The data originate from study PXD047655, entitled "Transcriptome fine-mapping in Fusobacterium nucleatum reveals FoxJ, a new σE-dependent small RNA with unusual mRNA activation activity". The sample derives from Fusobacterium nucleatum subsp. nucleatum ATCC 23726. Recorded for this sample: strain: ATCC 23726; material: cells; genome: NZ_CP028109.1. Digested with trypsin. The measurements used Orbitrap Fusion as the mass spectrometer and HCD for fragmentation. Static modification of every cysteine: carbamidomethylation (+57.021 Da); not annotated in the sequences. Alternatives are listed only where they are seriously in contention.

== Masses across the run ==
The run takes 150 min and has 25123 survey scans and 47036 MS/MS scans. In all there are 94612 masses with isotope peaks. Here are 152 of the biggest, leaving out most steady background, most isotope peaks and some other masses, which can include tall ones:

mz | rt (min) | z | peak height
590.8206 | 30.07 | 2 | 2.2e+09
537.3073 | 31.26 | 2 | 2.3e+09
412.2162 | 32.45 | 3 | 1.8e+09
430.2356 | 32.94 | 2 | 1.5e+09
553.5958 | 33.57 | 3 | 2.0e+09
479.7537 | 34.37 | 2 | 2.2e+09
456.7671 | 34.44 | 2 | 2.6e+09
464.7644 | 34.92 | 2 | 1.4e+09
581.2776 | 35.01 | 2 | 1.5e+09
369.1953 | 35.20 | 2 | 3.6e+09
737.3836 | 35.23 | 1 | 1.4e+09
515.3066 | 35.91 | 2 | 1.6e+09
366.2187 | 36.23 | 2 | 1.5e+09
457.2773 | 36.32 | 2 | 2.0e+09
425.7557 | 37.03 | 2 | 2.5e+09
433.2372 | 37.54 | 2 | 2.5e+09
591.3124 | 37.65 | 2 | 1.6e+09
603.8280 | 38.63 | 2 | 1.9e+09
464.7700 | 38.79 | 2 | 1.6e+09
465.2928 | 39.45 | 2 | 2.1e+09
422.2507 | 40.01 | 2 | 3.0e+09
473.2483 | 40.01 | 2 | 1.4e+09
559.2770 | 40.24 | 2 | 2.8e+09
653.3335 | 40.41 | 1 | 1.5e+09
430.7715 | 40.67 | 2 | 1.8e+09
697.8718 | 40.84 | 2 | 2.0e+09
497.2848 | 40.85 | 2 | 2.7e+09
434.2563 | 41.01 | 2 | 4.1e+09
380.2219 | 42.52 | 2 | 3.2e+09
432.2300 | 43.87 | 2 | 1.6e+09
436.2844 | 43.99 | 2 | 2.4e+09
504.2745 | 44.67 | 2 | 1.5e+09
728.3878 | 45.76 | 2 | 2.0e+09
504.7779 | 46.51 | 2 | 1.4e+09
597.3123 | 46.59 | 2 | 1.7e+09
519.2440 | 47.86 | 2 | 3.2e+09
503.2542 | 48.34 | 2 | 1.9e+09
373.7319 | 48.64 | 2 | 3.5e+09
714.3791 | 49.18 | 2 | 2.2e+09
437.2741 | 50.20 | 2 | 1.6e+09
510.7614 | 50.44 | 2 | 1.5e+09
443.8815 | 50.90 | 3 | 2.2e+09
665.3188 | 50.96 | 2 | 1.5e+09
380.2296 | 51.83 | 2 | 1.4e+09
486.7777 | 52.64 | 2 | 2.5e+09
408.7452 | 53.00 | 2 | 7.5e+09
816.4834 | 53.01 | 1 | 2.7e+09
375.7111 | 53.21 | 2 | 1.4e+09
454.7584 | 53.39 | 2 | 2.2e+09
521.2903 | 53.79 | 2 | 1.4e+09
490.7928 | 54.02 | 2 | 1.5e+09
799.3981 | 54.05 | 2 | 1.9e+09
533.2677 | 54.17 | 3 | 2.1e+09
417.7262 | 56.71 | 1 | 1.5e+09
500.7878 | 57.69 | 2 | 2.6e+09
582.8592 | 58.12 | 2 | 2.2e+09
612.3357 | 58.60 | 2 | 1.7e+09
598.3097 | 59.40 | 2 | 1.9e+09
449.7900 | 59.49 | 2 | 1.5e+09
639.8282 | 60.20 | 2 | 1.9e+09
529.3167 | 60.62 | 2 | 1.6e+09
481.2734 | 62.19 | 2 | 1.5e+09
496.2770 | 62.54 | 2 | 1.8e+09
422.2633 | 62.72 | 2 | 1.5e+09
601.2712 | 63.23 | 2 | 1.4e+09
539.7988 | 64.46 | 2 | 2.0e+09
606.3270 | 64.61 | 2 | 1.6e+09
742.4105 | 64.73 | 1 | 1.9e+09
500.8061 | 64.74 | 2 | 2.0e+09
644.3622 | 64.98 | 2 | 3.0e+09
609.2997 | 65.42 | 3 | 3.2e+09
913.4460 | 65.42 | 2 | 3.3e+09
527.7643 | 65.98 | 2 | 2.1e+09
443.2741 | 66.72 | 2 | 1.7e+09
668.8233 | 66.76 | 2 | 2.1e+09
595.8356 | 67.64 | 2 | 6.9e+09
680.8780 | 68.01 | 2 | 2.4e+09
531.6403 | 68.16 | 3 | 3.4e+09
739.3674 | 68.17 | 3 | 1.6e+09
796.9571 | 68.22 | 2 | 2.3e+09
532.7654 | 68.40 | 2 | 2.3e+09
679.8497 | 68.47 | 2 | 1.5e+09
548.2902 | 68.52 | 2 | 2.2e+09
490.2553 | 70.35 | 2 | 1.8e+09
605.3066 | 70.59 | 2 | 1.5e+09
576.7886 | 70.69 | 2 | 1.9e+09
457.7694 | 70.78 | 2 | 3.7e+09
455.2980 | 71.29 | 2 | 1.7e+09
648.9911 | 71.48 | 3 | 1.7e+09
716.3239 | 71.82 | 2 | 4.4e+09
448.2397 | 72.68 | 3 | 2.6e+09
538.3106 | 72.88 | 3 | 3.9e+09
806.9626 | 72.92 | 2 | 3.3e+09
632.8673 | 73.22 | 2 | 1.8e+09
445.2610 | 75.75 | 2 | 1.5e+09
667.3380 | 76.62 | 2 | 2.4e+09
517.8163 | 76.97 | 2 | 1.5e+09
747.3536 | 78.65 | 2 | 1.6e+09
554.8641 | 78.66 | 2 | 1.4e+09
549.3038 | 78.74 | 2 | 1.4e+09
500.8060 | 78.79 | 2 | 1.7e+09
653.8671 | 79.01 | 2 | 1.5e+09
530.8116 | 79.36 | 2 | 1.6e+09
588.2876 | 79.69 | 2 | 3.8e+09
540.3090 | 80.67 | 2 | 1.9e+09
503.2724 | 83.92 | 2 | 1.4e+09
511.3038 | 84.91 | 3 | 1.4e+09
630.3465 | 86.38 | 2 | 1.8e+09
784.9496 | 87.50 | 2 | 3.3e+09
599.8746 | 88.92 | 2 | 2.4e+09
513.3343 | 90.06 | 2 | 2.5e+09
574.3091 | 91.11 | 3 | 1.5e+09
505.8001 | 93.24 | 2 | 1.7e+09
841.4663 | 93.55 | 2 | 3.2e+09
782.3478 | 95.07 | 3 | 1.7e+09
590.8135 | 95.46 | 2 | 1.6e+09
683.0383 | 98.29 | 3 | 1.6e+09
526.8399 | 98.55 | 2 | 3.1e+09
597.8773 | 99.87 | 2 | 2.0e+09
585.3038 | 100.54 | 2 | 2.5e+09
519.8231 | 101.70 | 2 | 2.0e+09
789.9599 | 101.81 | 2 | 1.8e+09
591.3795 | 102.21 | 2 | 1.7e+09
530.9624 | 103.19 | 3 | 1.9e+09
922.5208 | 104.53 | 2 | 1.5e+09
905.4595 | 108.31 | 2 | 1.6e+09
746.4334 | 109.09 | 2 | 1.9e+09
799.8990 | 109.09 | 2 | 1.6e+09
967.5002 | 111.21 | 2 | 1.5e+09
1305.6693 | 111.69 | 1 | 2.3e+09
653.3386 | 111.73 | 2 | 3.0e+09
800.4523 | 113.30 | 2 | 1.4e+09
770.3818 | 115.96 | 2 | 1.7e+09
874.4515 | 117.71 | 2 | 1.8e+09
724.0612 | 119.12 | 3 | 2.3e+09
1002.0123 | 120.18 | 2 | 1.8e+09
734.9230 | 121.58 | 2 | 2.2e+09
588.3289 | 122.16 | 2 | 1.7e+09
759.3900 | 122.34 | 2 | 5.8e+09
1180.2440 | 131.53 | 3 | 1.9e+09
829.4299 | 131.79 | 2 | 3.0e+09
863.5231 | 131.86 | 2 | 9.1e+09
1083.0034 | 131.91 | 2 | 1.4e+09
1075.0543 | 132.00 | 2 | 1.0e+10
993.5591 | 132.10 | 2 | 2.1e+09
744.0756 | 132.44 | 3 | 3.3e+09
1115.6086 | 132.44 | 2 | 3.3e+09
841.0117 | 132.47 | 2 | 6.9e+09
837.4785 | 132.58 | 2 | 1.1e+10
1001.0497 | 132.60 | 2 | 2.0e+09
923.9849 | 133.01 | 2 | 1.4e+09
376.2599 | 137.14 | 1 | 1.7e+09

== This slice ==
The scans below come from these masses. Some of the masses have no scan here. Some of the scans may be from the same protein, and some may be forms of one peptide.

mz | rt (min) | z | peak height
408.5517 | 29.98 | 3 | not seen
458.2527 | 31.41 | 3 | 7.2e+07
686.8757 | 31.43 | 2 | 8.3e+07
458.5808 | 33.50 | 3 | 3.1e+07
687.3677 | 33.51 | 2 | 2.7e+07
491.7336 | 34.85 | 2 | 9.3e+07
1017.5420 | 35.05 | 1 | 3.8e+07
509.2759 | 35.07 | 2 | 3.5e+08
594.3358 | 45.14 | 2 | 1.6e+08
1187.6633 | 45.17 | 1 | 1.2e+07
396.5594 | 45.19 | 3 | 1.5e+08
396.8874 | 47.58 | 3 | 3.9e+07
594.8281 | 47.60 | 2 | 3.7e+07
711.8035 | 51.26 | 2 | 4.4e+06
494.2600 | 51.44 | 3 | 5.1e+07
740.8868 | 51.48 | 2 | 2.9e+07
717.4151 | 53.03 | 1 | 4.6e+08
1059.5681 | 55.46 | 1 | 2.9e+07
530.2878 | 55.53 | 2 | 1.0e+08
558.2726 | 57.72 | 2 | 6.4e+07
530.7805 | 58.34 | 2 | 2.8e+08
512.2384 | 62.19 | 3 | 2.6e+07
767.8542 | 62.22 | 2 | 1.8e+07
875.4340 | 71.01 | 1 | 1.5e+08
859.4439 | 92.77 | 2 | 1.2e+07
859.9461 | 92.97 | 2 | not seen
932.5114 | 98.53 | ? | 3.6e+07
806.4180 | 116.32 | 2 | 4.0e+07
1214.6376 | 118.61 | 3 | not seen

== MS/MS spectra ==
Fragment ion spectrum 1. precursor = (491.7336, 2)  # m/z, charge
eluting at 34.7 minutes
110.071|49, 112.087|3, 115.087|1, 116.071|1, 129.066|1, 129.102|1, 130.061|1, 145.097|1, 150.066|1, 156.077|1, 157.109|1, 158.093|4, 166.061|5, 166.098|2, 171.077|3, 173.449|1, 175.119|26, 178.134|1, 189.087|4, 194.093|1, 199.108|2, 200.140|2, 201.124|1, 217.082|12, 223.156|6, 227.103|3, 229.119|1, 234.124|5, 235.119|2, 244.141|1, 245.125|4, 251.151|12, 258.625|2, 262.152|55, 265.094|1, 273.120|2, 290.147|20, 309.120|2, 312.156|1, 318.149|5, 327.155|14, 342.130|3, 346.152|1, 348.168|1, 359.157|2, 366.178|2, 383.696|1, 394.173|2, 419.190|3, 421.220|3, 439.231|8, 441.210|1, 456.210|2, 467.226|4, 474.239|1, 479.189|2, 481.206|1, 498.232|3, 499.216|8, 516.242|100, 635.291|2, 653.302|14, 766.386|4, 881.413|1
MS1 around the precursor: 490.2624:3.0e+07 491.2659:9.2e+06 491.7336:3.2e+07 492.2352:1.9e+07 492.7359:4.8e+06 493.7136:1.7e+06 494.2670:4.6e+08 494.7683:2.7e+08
Fragment annotation: y1+ +R at 175.119; y2+ +D at 290.147; y3+ +E at 419.190; y4+ +P at 516.242; y4++ at 258.625; y5+ +H at 653.302; y5++ at 327.155; y6+ +L at 766.386; y6++ at 383.696; y7+ +D at 881.413; y7++ at 441.210; b2+ +TD at 217.082; b4+ +LH at 467.226; y1-H2O+ at 157.109; y1-NH3+ at 158.093; y2-NH3+ at 273.120; y4-H2O+ at 498.232; y4-NH3+ at 499.216; y5-H2O+ at 635.291; y5-H2O++ at 318.149; b3-H2O+ at 312.156; a2+ at 189.087; a4+ at 439.231; int. PE-CO at 199.108; int. DL-CO at 201.124; int. LH-CO at 223.156; int. PE at 227.103; int. DL at 229.119; int. HP at 235.119; int. LH at 251.151; int. PED at 342.130; int. DLH at 366.178; int. HPED at 479.189; imm. H at 110.071; imm. R-NH3 at 112.087
Best hit: TDLHPEDR, probability 99%

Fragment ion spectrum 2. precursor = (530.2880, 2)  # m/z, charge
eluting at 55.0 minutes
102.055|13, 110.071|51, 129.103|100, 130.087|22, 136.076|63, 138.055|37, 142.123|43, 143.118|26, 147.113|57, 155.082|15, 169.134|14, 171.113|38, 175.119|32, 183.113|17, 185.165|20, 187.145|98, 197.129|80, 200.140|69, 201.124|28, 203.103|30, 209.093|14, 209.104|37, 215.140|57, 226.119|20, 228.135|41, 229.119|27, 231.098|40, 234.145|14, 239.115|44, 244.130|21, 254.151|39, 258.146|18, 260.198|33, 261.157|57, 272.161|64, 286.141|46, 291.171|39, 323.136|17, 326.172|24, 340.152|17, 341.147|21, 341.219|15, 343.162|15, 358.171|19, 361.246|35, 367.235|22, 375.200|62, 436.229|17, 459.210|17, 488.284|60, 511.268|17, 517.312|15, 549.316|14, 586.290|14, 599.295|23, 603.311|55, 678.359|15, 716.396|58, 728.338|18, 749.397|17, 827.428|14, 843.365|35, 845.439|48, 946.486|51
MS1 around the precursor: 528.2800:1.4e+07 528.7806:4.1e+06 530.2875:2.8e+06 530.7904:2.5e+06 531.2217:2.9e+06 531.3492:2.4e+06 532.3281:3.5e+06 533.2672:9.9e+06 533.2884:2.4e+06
Fragment annotation: y1+ +K at 147.113; y2+ +N at 261.157; y3+ +N at 375.200; y4+ +L at 488.284; y5+ +D at 603.311; y6+ +L at 716.396; y7+ +E at 845.439; y8+ +T at 946.486; b2+ +IT at 215.140; y1-H2O+ at 129.103; y1-NH3+ at 130.087; y2-NH3+ at 244.130; y3-NH3+ at 358.171; y5-NH3+ at 586.290; y7-H2O+ at 827.428; b2-H2O+ at 197.129; b3-H2O+ at 326.172; a2+ at 187.145; int. DLN at 343.162; int. TELD at 459.210; imm. E at 102.055
Best hit: ITELDLNNK, probability 99%

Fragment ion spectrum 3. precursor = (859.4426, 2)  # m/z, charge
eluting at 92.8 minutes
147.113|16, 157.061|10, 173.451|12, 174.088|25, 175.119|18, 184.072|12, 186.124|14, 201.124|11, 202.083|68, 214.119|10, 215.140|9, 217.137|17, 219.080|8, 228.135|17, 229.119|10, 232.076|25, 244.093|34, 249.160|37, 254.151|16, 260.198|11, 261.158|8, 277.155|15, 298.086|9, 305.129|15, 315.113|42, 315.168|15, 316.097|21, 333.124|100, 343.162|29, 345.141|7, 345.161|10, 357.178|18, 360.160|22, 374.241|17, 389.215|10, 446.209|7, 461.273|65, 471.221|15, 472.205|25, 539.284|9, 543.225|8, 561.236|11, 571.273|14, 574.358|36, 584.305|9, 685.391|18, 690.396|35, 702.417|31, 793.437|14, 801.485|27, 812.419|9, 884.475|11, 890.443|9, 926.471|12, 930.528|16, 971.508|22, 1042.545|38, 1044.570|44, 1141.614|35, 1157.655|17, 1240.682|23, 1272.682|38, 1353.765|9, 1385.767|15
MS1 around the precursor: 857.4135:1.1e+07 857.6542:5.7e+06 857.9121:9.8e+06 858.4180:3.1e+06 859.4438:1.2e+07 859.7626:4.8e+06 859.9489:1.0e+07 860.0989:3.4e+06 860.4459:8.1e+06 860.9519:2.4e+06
Fragment annotation: y1+ +K at 147.113; y2+ +L at 260.198; y3+ +N at 374.241; y4+ +S at 461.273; y5+ +I at 574.358; y6+ +Q at 702.417; y7+ +V at 801.485; y8+ +E at 930.528; y9+ +N at 1044.570; y10+ +I at 1157.655; y11+ +D at 1272.682; y12+ +I at 1385.767; b2+ +NS at 202.083; b3+ +M at 333.124; b4+ +I at 446.209; b5+ +D at 561.236; y6-NH3+ at 685.391; b2-H2O+ at 184.072; b3-H2O+ at 315.113; b3-NH3+ at 316.097; b5-H2O+ at 543.225; a2+ at 174.088; a3+ at 305.129; int. IS at 201.124; int. SM at 219.080; int. IN at 228.135; int. ID at 229.119; int. NE at 244.093; int. ISN at 315.168; int. DIN at 343.162; int. INE at 357.178; int. MID at 360.160; int. NEVQ at 471.221; int. DINE at 472.205
Best hit: NSMIDINEVQISNLK, probability 99%
Likely also present: YLENMTQDQTLVVASGHPTGLFR (3+, m/z 859.76): y1+ at 175.119; b2+ at 277.155; y6+ at 690.396; y8+ at 884.475; y9+ at 971.508; y10+ at 1042.545; y11+ at 1141.614; y12+ at 1240.682; y13+ at 1353.765

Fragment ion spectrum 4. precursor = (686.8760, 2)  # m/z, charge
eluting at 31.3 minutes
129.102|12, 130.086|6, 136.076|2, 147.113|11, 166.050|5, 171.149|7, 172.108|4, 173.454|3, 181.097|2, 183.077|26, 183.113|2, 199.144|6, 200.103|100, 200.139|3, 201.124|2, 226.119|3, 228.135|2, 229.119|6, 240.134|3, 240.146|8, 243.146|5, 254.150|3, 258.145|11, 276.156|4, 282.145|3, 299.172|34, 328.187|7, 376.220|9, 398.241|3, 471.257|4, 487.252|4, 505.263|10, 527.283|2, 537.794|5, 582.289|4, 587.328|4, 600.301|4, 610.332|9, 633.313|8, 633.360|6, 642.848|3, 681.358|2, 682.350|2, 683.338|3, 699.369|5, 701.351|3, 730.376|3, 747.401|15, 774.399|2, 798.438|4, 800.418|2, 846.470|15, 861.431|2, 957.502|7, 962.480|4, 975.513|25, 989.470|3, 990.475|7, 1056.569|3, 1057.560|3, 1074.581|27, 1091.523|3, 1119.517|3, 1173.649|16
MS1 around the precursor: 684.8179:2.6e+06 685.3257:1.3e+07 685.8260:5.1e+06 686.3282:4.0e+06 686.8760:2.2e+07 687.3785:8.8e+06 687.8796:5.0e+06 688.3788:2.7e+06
Fragment annotation: y1+ +K at 147.113; y3+ +TQ at 376.220; y4+ +E at 505.263; y5+ +K at 633.360; y6+ +N at 747.401; y7+ +V at 846.470; y8+ +E at 975.513; y9+ +V at 1074.581; y9++ at 537.794; y10+ +V at 1173.649; y10++ at 587.328; b2+ +AQ at 200.103; b3+ +V at 299.172; b4+ +V at 398.241; b5+ +E at 527.283; y1-H2O+ at 129.102; y1-NH3+ at 130.086; y2-NH3+ at 258.145; y4-H2O+ at 487.252; y6-NH3+ at 730.376; y8-H2O+ at 957.502; y9-H2O+ at 1056.569; y9-NH3+ at 1057.560; y11-NH3++ at 642.848; b2-NH3+ at 183.077; b3-NH3+ at 282.145; a2+ at 172.108; int. VV-CO at 171.149; int. VV at 199.144; int. QV-CO at 200.139; int. VE-CO at 201.124; int. QV at 228.135; int. VE at 229.119; int. NK at 243.146; int. VVE at 328.187; int. EVNK at 471.257
Best hit: AQVVEVNKETQK, probability 99%

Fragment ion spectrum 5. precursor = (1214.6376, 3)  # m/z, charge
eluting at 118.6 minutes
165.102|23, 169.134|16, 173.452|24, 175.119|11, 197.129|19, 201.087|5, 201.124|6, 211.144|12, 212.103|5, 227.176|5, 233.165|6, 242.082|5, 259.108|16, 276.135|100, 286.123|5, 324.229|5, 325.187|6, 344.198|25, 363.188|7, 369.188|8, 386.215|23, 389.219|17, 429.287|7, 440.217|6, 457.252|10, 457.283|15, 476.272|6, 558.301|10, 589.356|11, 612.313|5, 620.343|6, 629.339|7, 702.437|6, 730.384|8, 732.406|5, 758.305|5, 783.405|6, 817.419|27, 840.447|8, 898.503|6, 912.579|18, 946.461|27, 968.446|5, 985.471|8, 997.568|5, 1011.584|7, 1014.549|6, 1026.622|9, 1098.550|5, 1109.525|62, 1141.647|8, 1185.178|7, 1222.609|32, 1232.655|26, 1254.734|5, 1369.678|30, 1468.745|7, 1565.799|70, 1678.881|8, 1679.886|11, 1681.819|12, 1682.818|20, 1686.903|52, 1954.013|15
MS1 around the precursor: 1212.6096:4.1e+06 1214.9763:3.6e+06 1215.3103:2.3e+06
Fragment annotation: nothing assigned
Best hit: no confident match

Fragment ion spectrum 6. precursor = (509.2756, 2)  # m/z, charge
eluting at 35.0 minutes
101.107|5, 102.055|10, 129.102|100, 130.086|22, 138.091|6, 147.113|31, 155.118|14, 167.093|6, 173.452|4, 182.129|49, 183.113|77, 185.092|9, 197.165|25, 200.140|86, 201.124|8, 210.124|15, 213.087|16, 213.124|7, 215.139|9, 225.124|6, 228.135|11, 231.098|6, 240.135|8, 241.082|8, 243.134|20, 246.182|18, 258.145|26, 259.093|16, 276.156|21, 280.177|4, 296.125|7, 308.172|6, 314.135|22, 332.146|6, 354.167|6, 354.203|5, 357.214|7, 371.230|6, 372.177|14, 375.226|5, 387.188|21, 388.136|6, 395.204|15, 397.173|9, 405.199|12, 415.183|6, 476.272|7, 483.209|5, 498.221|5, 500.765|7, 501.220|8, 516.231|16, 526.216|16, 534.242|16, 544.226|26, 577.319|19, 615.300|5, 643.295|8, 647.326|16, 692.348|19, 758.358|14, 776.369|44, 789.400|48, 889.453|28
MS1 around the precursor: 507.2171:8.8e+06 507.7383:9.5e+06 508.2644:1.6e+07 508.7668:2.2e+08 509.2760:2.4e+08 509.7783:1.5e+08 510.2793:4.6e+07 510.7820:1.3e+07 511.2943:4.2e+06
Fragment annotation: y1+ +K at 147.113; y2+ +E at 276.156; y3+ +E at 405.199; y4+ +E at 534.242; y5+ +I at 647.326; y6+ +E at 776.369; y7+ +I at 889.453; b3+ +KIE at 371.230; y1-H2O+ at 129.102; y1-NH3+ at 130.086; y2-H2O+ at 258.145; y3-H2O+ at 387.188; y4-H2O+ at 516.231; y6-H2O+ at 758.358; b3-NH3+ at 354.203; a1+ at 101.107; precursor-NH3++ at 500.765; int. EIE-H2O at 354.167; int. EIE at 372.177; int. EEE at 388.136; int. EIEE at 501.220; imm. E at 102.055
Best hit: KIEIEEEK, probability 99%
Likely also present: QVPDTTEVK (2+, m/z 508.77): b2+ at 228.135; y2+ at 246.182; y3+ at 375.226; y4+ at 476.272; y5+ at 577.319; y6+ at 692.348; y7+ at 789.400

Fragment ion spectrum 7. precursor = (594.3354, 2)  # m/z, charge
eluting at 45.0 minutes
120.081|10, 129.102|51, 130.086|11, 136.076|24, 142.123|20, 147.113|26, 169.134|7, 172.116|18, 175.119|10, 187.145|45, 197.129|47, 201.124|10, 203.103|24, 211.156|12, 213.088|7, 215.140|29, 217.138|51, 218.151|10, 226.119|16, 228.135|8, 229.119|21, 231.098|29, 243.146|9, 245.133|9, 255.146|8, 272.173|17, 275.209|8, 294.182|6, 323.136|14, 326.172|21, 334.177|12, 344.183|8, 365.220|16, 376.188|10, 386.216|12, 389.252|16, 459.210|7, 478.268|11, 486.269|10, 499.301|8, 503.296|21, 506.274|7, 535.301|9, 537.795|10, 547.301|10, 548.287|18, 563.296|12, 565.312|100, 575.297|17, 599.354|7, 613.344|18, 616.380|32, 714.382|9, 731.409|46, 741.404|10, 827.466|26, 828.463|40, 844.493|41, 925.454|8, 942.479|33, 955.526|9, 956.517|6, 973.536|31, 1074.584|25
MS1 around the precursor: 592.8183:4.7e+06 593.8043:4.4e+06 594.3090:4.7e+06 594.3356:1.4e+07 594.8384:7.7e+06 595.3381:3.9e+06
Relative to scan 2, this peptide measures about 128.09 Da heavier. Recurring here: scan 2's b2+ and y1+. Moved by the same mass: that scan's y2+ to 389.252 (y3+ here), y3+ to 503.296 (y4+ here), y4+ to 616.380 (y5+ here), y5+ to 731.409 (y6+ here), y6+ to 844.493 (y7+ here).
Fragment annotation: y1+ +K at 147.113; y2+ +K at 275.209; y3+ +N at 389.252; y4+ +N at 503.296; y5+ +L at 616.380; y6+ +D at 731.409; y7+ +L at 844.493; y8+ +E at 973.536; y9+ +T at 1074.584; y9++ at 537.795; b2+ +IT at 215.140; b3+ +E at 344.183; y1-H2O+ at 129.102; y1-NH3+ at 130.086; y4-NH3+ at 486.269; y5-NH3+ at 599.354; y6-NH3+ at 714.382; y7-NH3+ at 827.466; y8-H2O+ at 955.526; y8-NH3+ at 956.517; y8-H2O++ at 478.268; b2-H2O+ at 197.129; b3-H2O+ at 326.172; a2+ at 187.145; int. LD-CO at 201.124; int. TE-CO at 203.103; int. TE-H2O at 213.088; int. LN at 228.135; int. LD at 229.119; int. TE at 231.098; int. NK at 243.146; int. TELD at 459.210
Best hit: ITELDLNNKK, probability 99%

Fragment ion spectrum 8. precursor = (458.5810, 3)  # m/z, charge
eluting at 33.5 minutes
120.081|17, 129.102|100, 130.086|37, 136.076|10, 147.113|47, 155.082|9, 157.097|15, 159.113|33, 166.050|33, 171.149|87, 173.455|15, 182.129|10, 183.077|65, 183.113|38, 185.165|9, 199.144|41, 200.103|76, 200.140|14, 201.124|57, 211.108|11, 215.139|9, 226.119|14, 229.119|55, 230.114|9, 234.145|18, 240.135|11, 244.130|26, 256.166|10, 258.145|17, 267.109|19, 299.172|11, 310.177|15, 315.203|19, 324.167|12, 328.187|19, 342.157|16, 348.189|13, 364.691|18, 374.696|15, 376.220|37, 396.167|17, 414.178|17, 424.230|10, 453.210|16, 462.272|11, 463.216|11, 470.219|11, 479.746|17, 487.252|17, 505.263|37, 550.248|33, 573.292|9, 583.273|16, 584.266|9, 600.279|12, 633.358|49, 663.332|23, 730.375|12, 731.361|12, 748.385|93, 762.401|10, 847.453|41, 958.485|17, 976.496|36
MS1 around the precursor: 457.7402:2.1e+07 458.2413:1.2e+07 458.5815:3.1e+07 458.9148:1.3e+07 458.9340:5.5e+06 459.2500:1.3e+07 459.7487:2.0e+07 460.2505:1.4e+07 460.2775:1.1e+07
Relative to scan 4, this peptide measures about 0.98 Da heavier. Recurring here: that scan's b2+, b3+, y1+, y3+, y4+ and y5+. Moved by the same mass: that scan's y6+ to 748.385, y7+ to 847.453, y8+ to 976.496.
Fragment annotation: y1+ +K at 147.113; y3+ +TQ at 376.220; y4+ +E at 505.263; y5+ +K at 633.358; y6+ +N[Deamidated] at 748.385; y6++ at 374.696; y7+ +V at 847.453; y7++ at 424.230; y8+ +E at 976.496; b2+ +AQ at 200.103; b3+ +V at 299.172; y1-H2O+ at 129.102; y1-NH3+ at 130.086; y2-NH3+ at 258.145; y4-H2O+ at 487.252; y4-H2O++ at 244.130; y6-H2O+ at 730.375; y6-NH3+ at 731.361; y8-H2O+ at 958.485; y8-H2O++ at 479.746; b2-NH3+ at 183.077; int. VV-CO at 171.149; int. VV at 199.144; int. VE-CO at 201.124; int. VE-H2O at 211.108; int. VE at 229.119; int. TQ at 230.114; int. VVE-H2O at 310.177; int. VVE at 328.187
Best hit: AQVVEVN[Deamidated]KETQK, probability 99%

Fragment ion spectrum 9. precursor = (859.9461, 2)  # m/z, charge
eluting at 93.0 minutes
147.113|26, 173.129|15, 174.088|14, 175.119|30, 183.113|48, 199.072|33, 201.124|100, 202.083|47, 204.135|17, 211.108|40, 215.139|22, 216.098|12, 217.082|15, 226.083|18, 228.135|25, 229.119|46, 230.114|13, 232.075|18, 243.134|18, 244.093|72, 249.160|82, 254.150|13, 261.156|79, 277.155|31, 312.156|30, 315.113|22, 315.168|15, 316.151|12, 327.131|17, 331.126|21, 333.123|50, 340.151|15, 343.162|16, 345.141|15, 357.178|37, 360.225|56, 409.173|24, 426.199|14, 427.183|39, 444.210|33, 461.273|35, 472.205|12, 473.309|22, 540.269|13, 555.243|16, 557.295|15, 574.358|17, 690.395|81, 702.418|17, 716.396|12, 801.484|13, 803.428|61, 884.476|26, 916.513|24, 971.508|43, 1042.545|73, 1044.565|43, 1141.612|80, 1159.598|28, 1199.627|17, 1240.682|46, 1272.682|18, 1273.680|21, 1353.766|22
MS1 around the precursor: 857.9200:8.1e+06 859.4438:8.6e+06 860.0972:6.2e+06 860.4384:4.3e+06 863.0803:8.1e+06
Fragment annotation: y1+ +K at 147.113; y4+ +SNL at 461.273; y5+ +I at 574.358; y6+ +Q at 702.418; y7+ +V at 801.484; y9+ +NE at 1044.565; y11+ +DI at 1272.682; b2+ +NS at 202.083; b3+ +M at 333.123; b3-H2O+ at 315.113; a2+ at 174.088; y11+ M+1 at 1273.680
Best hit: NSMIDINEVQISNLK at M+1, probability 99%

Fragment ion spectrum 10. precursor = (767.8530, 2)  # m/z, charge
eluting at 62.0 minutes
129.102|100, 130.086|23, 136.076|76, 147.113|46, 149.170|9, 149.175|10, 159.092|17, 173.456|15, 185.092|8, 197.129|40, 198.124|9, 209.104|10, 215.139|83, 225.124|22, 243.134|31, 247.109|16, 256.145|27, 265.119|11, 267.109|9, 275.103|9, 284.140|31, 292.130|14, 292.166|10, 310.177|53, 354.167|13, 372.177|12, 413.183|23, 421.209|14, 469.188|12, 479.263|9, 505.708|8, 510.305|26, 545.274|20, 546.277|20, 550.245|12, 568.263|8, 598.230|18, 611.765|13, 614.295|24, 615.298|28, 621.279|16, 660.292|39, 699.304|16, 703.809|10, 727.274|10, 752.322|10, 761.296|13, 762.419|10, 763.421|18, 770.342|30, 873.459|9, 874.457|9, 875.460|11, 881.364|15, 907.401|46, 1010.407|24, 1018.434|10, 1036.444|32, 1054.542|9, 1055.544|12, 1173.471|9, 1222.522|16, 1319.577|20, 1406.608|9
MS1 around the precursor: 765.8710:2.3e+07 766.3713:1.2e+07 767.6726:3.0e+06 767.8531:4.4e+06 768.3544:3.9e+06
Fragment annotation: y1+ +K at 147.113; y2+ +Y at 310.177; y4+ +EE at 568.263; y5+ +M at 699.304; y6+ +A at 770.342; y7+ +H at 907.401; y8+ +E at 1036.444; y9+ +W at 1222.522; y9++ at 611.765; y10+ +P at 1319.577; y10++ at 660.292; y11+ +S at 1406.608; y11++ at 703.809; y1-H2O+ at 129.102; y1-NH3+ at 130.086; y2-H2O+ at 292.166; y3-H2O+ at 421.209; y8-H2O+ at 1018.434; b2-H2O+ at 198.124; int. PWE at 413.183; int. EHAM at 469.188; int. PWEH at 550.245; int. PWEHA at 621.279; int. PWEHAM at 752.322; imm. Y at 136.076; imm. W at 159.092
Best hit: KSPWEHAMEEYK, probability 99%

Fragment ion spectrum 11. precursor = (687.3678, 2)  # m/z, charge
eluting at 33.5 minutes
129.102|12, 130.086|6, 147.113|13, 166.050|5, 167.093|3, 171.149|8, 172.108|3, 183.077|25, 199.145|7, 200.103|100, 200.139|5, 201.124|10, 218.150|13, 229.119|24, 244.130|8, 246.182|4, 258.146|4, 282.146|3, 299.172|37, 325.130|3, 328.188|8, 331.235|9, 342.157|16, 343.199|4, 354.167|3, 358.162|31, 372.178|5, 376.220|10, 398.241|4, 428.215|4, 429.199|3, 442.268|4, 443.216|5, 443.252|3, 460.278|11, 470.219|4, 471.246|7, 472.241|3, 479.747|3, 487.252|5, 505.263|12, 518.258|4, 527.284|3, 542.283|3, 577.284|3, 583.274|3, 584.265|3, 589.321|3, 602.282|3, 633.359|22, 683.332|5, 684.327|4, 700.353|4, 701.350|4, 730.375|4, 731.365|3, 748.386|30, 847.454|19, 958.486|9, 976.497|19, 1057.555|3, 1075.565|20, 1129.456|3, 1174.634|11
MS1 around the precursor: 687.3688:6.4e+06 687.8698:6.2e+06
Same neutral mass as scan 8, in a different charge state and at about the same time. Recurring here: that scan's b3+, y1+, y3+, y4+, y5+, y6+, y7+ and y8+.
Fragment annotation: y1+ +K at 147.113; y3+ +TQ at 376.220; y4+ +E at 505.263; y5+ +K at 633.359; y6+ +N[Deamidated] at 748.386; y7+ +V at 847.454; y8+ +E at 976.497; y9+ +V at 1075.565; y10+ +V at 1174.634; b2+ +AQ at 200.103; b3+ +V at 299.172; b4+ +V at 398.241; b5+ +E at 527.284; y1-H2O+ at 129.102; y1-NH3+ at 130.086; y2-NH3+ at 258.146; y4-H2O+ at 487.252; y6-H2O+ at 730.375; y6-NH3+ at 731.365; y8-H2O+ at 958.486; y8-H2O++ at 479.747; y9-H2O+ at 1057.555; b2-NH3+ at 183.077; b3-NH3+ at 282.146; a2+ at 172.108; int. VV-CO at 171.149; int. VV at 199.145; int. VE-CO at 201.124; int. VE at 229.119; int. N[Deamidated]K at 244.130; int. VVE at 328.188; int. VN[Deamidated]K at 343.199; int. VEVN[Deamidated] at 443.216; int. EVN[Deamidated]K at 472.241
Best hit: AQVVEVN[Deamidated]KETQK, probability 98%

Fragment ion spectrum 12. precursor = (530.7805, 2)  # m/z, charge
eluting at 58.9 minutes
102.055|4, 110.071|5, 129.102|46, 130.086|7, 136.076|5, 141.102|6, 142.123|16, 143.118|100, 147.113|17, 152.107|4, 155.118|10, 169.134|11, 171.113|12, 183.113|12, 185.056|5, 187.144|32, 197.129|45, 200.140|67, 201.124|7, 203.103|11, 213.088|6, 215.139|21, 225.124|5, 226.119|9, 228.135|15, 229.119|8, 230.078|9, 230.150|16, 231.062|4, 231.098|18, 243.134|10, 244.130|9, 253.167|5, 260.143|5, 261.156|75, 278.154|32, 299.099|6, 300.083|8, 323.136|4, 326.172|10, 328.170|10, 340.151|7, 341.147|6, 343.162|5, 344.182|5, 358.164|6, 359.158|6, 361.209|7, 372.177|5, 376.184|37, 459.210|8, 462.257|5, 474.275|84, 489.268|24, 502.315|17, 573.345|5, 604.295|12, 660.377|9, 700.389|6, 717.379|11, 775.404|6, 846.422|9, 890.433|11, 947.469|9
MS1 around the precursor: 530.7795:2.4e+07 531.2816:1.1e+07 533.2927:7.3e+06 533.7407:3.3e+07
Fragment annotation: y1+ +K at 147.113; y3+ +ND at 376.184; y4+ +L at 489.268; y5+ +D at 604.295; y6+ +L at 717.379; y7+ +E at 846.422; y8+ +T at 947.469; b2+ +IT at 215.139; b3+ +E at 344.182; y1-H2O+ at 129.102; y1-NH3+ at 130.086; y2-H2O+ at 244.130; y3-NH3+ at 359.158; b2-H2O+ at 197.129; b3-H2O+ at 326.172; a2+ at 187.144; int. ELD-H2O at 340.151; int. DLN at 343.162; int. ELD at 358.164; int. TELD at 459.210; imm. E at 102.055
Best hit: ITELDLNDK, probability 98%

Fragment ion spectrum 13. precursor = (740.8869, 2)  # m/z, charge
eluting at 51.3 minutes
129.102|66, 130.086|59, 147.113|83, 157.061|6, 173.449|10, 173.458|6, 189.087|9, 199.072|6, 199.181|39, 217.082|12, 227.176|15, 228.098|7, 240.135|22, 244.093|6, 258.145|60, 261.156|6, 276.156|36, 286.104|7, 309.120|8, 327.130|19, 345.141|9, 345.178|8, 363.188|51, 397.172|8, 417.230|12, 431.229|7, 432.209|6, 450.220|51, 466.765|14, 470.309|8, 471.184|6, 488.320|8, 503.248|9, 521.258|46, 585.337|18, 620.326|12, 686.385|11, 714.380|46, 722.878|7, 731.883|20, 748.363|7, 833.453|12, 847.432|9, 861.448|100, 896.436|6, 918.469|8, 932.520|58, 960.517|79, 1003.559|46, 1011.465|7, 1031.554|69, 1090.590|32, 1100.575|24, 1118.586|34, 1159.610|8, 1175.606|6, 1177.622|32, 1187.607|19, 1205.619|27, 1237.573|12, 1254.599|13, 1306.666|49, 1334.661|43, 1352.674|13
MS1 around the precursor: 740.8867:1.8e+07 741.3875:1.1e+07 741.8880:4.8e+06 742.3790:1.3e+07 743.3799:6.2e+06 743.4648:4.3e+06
Fragment annotation: y1+ +K at 147.113; y2+ +E at 276.156; y3+ +S at 363.188; y4+ +S at 450.220; y5+ +A at 521.258; y6+ +V at 620.326; y8+ +EF at 896.436; y9+ +D at 1011.465; y11+ +SR at 1254.599; b2+ +II at 227.176; b4+ +SR at 470.309; b5+ +D at 585.337; b6+ +E at 714.380; b7+ +F at 861.448; b7++ at 431.229; b8+ +V at 960.517; b9+ +A at 1031.554; b10+ +S at 1118.586; b11+ +S at 1205.619; b12+ +E at 1334.661; y1-H2O+ at 129.102; y1-NH3+ at 130.086; y2-H2O+ at 258.145; y3-H2O+ at 345.178; y4-H2O+ at 432.209; y5-H2O+ at 503.248; y11-NH3+ at 1237.573; b10-H2O+ at 1100.575; b11-H2O+ at 1187.607; a2+ at 199.181; a6+ at 686.385; a7+ at 833.453; a8+ at 932.520; a9+ at 1003.559; a10+ at 1090.590; a11+ at 1177.622; a12+ at 1306.666; precursor-H2O++ at 731.883; int. SE-CO at 189.087; int. SE-H2O at 199.072; int. SE at 217.082
Best hit: IISRDEFVASSEK, probability 99%

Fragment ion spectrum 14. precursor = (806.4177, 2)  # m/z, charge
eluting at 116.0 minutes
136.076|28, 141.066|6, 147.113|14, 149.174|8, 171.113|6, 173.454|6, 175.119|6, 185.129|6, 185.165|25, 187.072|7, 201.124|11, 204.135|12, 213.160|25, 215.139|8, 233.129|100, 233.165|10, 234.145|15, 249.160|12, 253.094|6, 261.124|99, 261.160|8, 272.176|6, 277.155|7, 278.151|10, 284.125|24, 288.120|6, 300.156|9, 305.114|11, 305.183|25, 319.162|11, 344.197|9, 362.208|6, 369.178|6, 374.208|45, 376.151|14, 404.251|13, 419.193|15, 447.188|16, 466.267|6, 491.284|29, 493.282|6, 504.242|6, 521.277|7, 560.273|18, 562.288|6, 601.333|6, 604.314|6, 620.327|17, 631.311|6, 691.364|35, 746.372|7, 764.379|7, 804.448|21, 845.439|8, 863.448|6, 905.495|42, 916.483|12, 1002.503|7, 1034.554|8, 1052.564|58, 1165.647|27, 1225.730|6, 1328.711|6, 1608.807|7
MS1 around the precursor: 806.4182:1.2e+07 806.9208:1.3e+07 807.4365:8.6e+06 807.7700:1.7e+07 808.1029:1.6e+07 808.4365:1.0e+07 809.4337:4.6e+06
Fragment annotation: y1+ +K at 147.113; y2+ +S at 234.145; y3+ +A at 305.183; y4+ +V at 404.251; y5+ +S at 491.284; y6+ +E at 620.327; y7+ +A at 691.364; y8+ +L at 804.448; y9+ +T at 905.495; y10+ +F at 1052.564; y11+ +L at 1165.647; y12+ +Y at 1328.711; b2+ +AD at 187.072; b3+ +P at 284.125; b4+ +Y at 447.188; b5+ +L at 560.273; y10-H2O+ at 1034.554; a4+ at 419.193; int. AES at 288.120; int. LFT-H2O at 344.197; int. LFT at 362.208; int. PYL at 374.208; int. DPY at 376.151; int. PYLF at 521.277; imm. Y at 136.076
Best hit: ADPYLFTLAESVASK, probability 99%

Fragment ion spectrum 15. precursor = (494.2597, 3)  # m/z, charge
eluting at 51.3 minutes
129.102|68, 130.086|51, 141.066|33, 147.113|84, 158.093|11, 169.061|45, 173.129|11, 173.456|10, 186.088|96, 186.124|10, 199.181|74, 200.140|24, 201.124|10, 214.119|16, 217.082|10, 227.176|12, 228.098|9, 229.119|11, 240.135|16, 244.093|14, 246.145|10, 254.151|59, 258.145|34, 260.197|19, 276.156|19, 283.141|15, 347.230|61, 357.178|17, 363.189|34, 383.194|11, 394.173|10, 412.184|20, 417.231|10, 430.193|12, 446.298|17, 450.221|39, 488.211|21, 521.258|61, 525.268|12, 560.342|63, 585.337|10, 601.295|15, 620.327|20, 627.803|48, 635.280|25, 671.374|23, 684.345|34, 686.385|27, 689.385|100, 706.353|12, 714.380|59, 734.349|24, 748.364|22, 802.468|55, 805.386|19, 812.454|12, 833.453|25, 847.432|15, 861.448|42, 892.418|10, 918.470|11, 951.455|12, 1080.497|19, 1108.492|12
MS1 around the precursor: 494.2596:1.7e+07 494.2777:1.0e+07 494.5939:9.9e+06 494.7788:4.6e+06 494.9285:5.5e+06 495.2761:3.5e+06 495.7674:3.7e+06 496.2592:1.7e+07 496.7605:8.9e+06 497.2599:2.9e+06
The same neutral mass as scan 13, in a different charge state and at about the same time. The peaks in common include that scan's b6+, b7+, y1+, y2+, y3+, y4+, y5+ and y6+.
Fragment annotation: y1+ +K at 147.113; y2+ +E at 276.156; y3+ +S at 363.189; y4+ +S at 450.221; y5+ +A at 521.258; y6+ +V at 620.327; y11++ at 627.803; y12++ +I at 684.345; b2+ +II at 227.176; b5+ +SRD at 585.337; b6+ +E at 714.380; b7+ +F at 861.448; y1-H2O+ at 129.102; y1-NH3+ at 130.086; y2-H2O+ at 258.145; a2+ at 199.181; a6+ at 686.385; a7+ at 833.453; int. SRDE at 488.211
Best hit: IISRDEFVASSEK, probability 99%
Likely also present: ANIENVSIK (2+, m/z 494.28): b2+ at 186.088; y2+ at 260.197; y3+ at 347.230; y4+ at 446.298; y5+ at 560.342; y6+ at 689.385; y7+ at 802.468

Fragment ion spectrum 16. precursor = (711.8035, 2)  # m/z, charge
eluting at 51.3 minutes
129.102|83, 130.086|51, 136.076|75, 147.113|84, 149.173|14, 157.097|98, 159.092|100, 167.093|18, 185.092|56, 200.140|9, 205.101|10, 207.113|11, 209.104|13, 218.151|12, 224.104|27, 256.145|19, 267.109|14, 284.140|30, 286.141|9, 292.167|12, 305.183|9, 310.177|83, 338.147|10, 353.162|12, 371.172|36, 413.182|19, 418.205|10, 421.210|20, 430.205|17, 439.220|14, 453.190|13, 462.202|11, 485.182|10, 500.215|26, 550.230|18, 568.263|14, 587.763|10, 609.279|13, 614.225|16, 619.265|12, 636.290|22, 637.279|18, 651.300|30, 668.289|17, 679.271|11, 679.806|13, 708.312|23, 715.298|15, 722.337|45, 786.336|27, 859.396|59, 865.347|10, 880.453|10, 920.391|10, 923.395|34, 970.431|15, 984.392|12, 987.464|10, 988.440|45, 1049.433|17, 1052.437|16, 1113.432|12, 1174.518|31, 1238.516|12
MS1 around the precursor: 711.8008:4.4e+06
Relative to scan 10, the neutral mass is about 112.10 Da lighter. Shared peaks include scan 10's y1+, y2+ and y4+.
Fragment annotation: y1+ +K at 147.113; y2+ +Y at 310.177; y3+ +E at 439.220; y4+ +E at 568.263; y5+ +M[Oxidation] at 715.298; y6+ +A at 786.336; y7+ +H at 923.395; y7++ at 462.202; y8+ +E at 1052.437; y9+ +W at 1238.516; y10++ +P at 668.289; b2+ +SP at 185.092; b3+ +W at 371.172; b4+ +E at 500.215; b5+ +H at 637.279; b6+ +A at 708.312; b8+ +M[Oxidation]E at 984.392; b9+ +E at 1113.432; y1-H2O+ at 129.102; y1-NH3+ at 130.086; y2-H2O+ at 292.167; y3-H2O+ at 421.210; y5-CH4SO+ at 651.300; y6-CH4SO+ at 722.337; y7-CH4SO+ at 859.396; y7-CH4SO++ at 430.205; y8-CH4SO+ at 988.440; y9-CH4SO+ at 1174.518; y10-CH4SO++ at 636.290; b3-H2O+ at 353.162; b5-H2O+ at 619.265; b8-CH4SO+ at 920.391; b9-CH4SO+ at 1049.433; a2+ at 157.097; a5+ at 609.279; precursor-CH4SO++ at 679.806; int. HA at 209.104; int. PW-CO at 256.145; int. EH at 267.109; int. PW at 284.140; int. EHA at 338.147; int. PWE at 413.182; int. WEH at 453.190; int. EHAM[Oxidation] at 485.182; imm. Y at 136.076; imm. W at 159.092
Best hit: SPWEHAM[Oxidation]EEYK, probability 99%

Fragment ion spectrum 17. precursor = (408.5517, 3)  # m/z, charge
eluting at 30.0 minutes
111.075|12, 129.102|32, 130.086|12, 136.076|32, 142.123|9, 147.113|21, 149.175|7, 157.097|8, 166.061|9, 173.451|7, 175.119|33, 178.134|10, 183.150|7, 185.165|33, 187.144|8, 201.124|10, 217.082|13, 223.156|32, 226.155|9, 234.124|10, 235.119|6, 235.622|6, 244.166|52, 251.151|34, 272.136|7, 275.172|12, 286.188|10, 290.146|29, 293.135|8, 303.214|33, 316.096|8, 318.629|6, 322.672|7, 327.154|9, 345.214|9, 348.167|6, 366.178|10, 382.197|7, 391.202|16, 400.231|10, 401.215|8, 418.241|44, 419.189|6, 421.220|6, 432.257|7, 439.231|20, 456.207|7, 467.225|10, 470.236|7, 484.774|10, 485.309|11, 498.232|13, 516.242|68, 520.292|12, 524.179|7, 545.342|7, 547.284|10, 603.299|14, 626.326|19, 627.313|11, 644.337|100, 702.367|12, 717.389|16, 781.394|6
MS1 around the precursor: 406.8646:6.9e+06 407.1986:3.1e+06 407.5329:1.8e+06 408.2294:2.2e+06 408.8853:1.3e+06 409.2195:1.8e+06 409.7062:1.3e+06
Fragment annotation: y1+ +K at 147.113; y2+ +R at 303.214; y3+ +D at 418.241; y4+ +E at 547.284; y5+ +P at 644.337; y5++ at 322.672; y6+ +H at 781.394; y6++ at 391.202; y1-H2O+ at 129.102; y1-NH3+ at 130.086; y2-NH3+ at 286.188; y3-H2O+ at 400.231; y3-NH3+ at 401.215; y5-H2O+ at 626.326; y5-NH3+ at 627.313; y6-H2O++ at 382.197; y7-NH3++ at 439.231; a2+ at 187.144; int. DLH at 366.178; int. TDLH at 467.225; int. PEDR at 498.232
Best hit: ITDLHPEDRK, probability 99%

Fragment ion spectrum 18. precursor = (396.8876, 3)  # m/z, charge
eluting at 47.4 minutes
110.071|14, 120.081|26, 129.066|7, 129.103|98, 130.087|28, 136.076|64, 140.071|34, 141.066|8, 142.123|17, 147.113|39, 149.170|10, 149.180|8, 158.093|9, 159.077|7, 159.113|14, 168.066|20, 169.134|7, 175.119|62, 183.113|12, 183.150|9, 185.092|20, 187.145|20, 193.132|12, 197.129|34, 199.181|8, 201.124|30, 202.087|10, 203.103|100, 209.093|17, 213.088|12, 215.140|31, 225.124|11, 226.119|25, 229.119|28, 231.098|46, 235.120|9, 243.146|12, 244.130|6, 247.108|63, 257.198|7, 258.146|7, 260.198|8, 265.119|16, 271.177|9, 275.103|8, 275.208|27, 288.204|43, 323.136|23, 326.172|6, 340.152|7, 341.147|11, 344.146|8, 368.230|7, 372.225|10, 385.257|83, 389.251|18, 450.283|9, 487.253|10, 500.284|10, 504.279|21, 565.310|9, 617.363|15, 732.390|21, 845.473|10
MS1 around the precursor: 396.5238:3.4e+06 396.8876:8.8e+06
Relative to scan 12, the neutral mass is about 128.09 Da heavier. Shared peaks include that scan's b2+ and y1+. Shifted by that mass: scan 12's y3+ to 504.279 (y4+ here), y4+ to 617.363 (y5+ here), y5+ to 732.390 (y6+ here), y6+ to 845.473 (y7+ here).
Fragment annotation: y1+ +K at 147.113; y2+ +K at 275.208; y4+ +ND at 504.279; y5+ +L at 617.363; y6+ +D at 732.390; y7+ +L at 845.473; b2+ +IT at 215.140; y1-H2O+ at 129.103; y1-NH3+ at 130.087; y2-H2O+ at 257.198; y3-H2O+ at 372.225; y4-NH3+ at 487.253; y4-NH3++ at 244.130; b2-H2O+ at 197.129; b3-H2O+ at 326.172; a2+ at 187.145
Best hit: ITELDLNDKK, probability 99%

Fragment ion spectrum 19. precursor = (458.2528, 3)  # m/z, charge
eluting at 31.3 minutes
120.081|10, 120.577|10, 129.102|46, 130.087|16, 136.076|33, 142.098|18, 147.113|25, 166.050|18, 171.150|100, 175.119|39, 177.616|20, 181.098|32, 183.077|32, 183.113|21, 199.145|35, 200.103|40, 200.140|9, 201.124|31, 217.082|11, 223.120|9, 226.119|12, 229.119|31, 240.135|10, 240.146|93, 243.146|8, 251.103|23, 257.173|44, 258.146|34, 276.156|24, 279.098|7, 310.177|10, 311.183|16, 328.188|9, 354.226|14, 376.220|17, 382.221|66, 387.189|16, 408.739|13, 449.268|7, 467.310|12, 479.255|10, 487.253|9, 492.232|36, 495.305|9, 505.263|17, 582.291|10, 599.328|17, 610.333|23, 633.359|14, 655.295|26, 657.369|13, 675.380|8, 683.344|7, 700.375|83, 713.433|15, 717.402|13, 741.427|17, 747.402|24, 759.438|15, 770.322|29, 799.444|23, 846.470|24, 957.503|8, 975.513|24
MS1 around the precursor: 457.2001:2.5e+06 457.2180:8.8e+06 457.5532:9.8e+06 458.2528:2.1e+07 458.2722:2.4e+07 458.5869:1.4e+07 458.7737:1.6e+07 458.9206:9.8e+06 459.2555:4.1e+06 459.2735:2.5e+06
Same neutral mass as scan 4, at another charge and at about the same time. Shared peaks include that scan's b2+, y1+, y3+, y4+, y5+, y6+, y7+ and y8+.
Fragment annotation: y1+ +K at 147.113; y3+ +TQ at 376.220; y4+ +E at 505.263; y5+ +K at 633.359; y6+ +N at 747.402; y7+ +V at 846.470; y8+ +E at 975.513; b2+ +AQ at 200.103; y1-H2O+ at 129.102; y1-NH3+ at 130.087; y2-NH3+ at 258.146; y4-H2O+ at 487.253; y8-H2O+ at 957.503; y8-H2O++ at 479.255; b2-NH3+ at 183.077
Best hit: AQVVEVNKETQK, probability 99%

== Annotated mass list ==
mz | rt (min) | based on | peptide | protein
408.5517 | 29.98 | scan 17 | ITDLHPEDRK | ispH
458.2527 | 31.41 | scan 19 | AQVVEVNKETQK | ispH
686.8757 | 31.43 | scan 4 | AQVVEVNKETQK | ispH
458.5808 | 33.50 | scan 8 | AQVVEVN[Deamidated]KETQK | ispH
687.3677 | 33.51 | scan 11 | AQVVEVN[Deamidated]KETQK | ispH
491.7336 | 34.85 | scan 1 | TDLHPEDR | ispH
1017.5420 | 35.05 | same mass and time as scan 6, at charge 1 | KIEIEEEK | ispH
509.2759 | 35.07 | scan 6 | KIEIEEEK | ispH
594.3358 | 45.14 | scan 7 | ITELDLNNKK | ispH
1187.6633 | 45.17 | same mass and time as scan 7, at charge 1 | ITELDLNNKK | ispH
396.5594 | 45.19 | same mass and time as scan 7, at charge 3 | ITELDLNNKK | ispH
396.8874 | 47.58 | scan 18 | ITELDLNDKK | ispH (or a close relative)
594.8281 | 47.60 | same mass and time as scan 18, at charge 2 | ITELDLNDKK | ispH (or a close relative)
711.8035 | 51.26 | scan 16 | SPWEHAM[Oxidation]EEYK | ispH
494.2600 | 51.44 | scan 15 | IISRDEFVASSEK | mtnN
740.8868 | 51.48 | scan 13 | IISRDEFVASSEK | mtnN
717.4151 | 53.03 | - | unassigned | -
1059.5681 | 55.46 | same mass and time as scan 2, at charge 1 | ITELDLNNK | ispH
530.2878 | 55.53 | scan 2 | ITELDLNNK | ispH
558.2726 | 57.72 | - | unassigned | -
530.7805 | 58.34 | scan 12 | ITELDLNDK | ispH (or a close relative)
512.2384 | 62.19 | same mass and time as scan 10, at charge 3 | KSPWEHAMEEYK | ispH
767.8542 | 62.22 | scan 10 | KSPWEHAMEEYK | ispH
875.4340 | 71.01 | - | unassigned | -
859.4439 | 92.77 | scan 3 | NSMIDINEVQISNLK | mtnN
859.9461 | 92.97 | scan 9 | NSMIDINEVQISNLK at M+1 | mtnN
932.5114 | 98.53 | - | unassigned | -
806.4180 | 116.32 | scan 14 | ADPYLFTLAESVASK | mtnN
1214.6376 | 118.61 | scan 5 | unassigned | -

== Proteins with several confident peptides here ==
- Scans 1, 2, 4, 6, 7, 8, 10, 11, 12, 16, 17, 18 and 19: 10 peptides of 4-hydroxy-3-methylbut-2-enyl diphosphate reductase (ispH, Q8RI52). These scans cover residues 617-626, 701-710, 720-731, 785-796 and 803-810 of its 827 residues. 2 of the peptides could also come from a close relative.
- Scans 3, 9, 13, 14 and 15: 3 peptides of adenosylhomocysteine nucleosidase (mtnN, D5RA59). These scans cover residues 18-32, 123-137 and 149-161 of its 233 residues.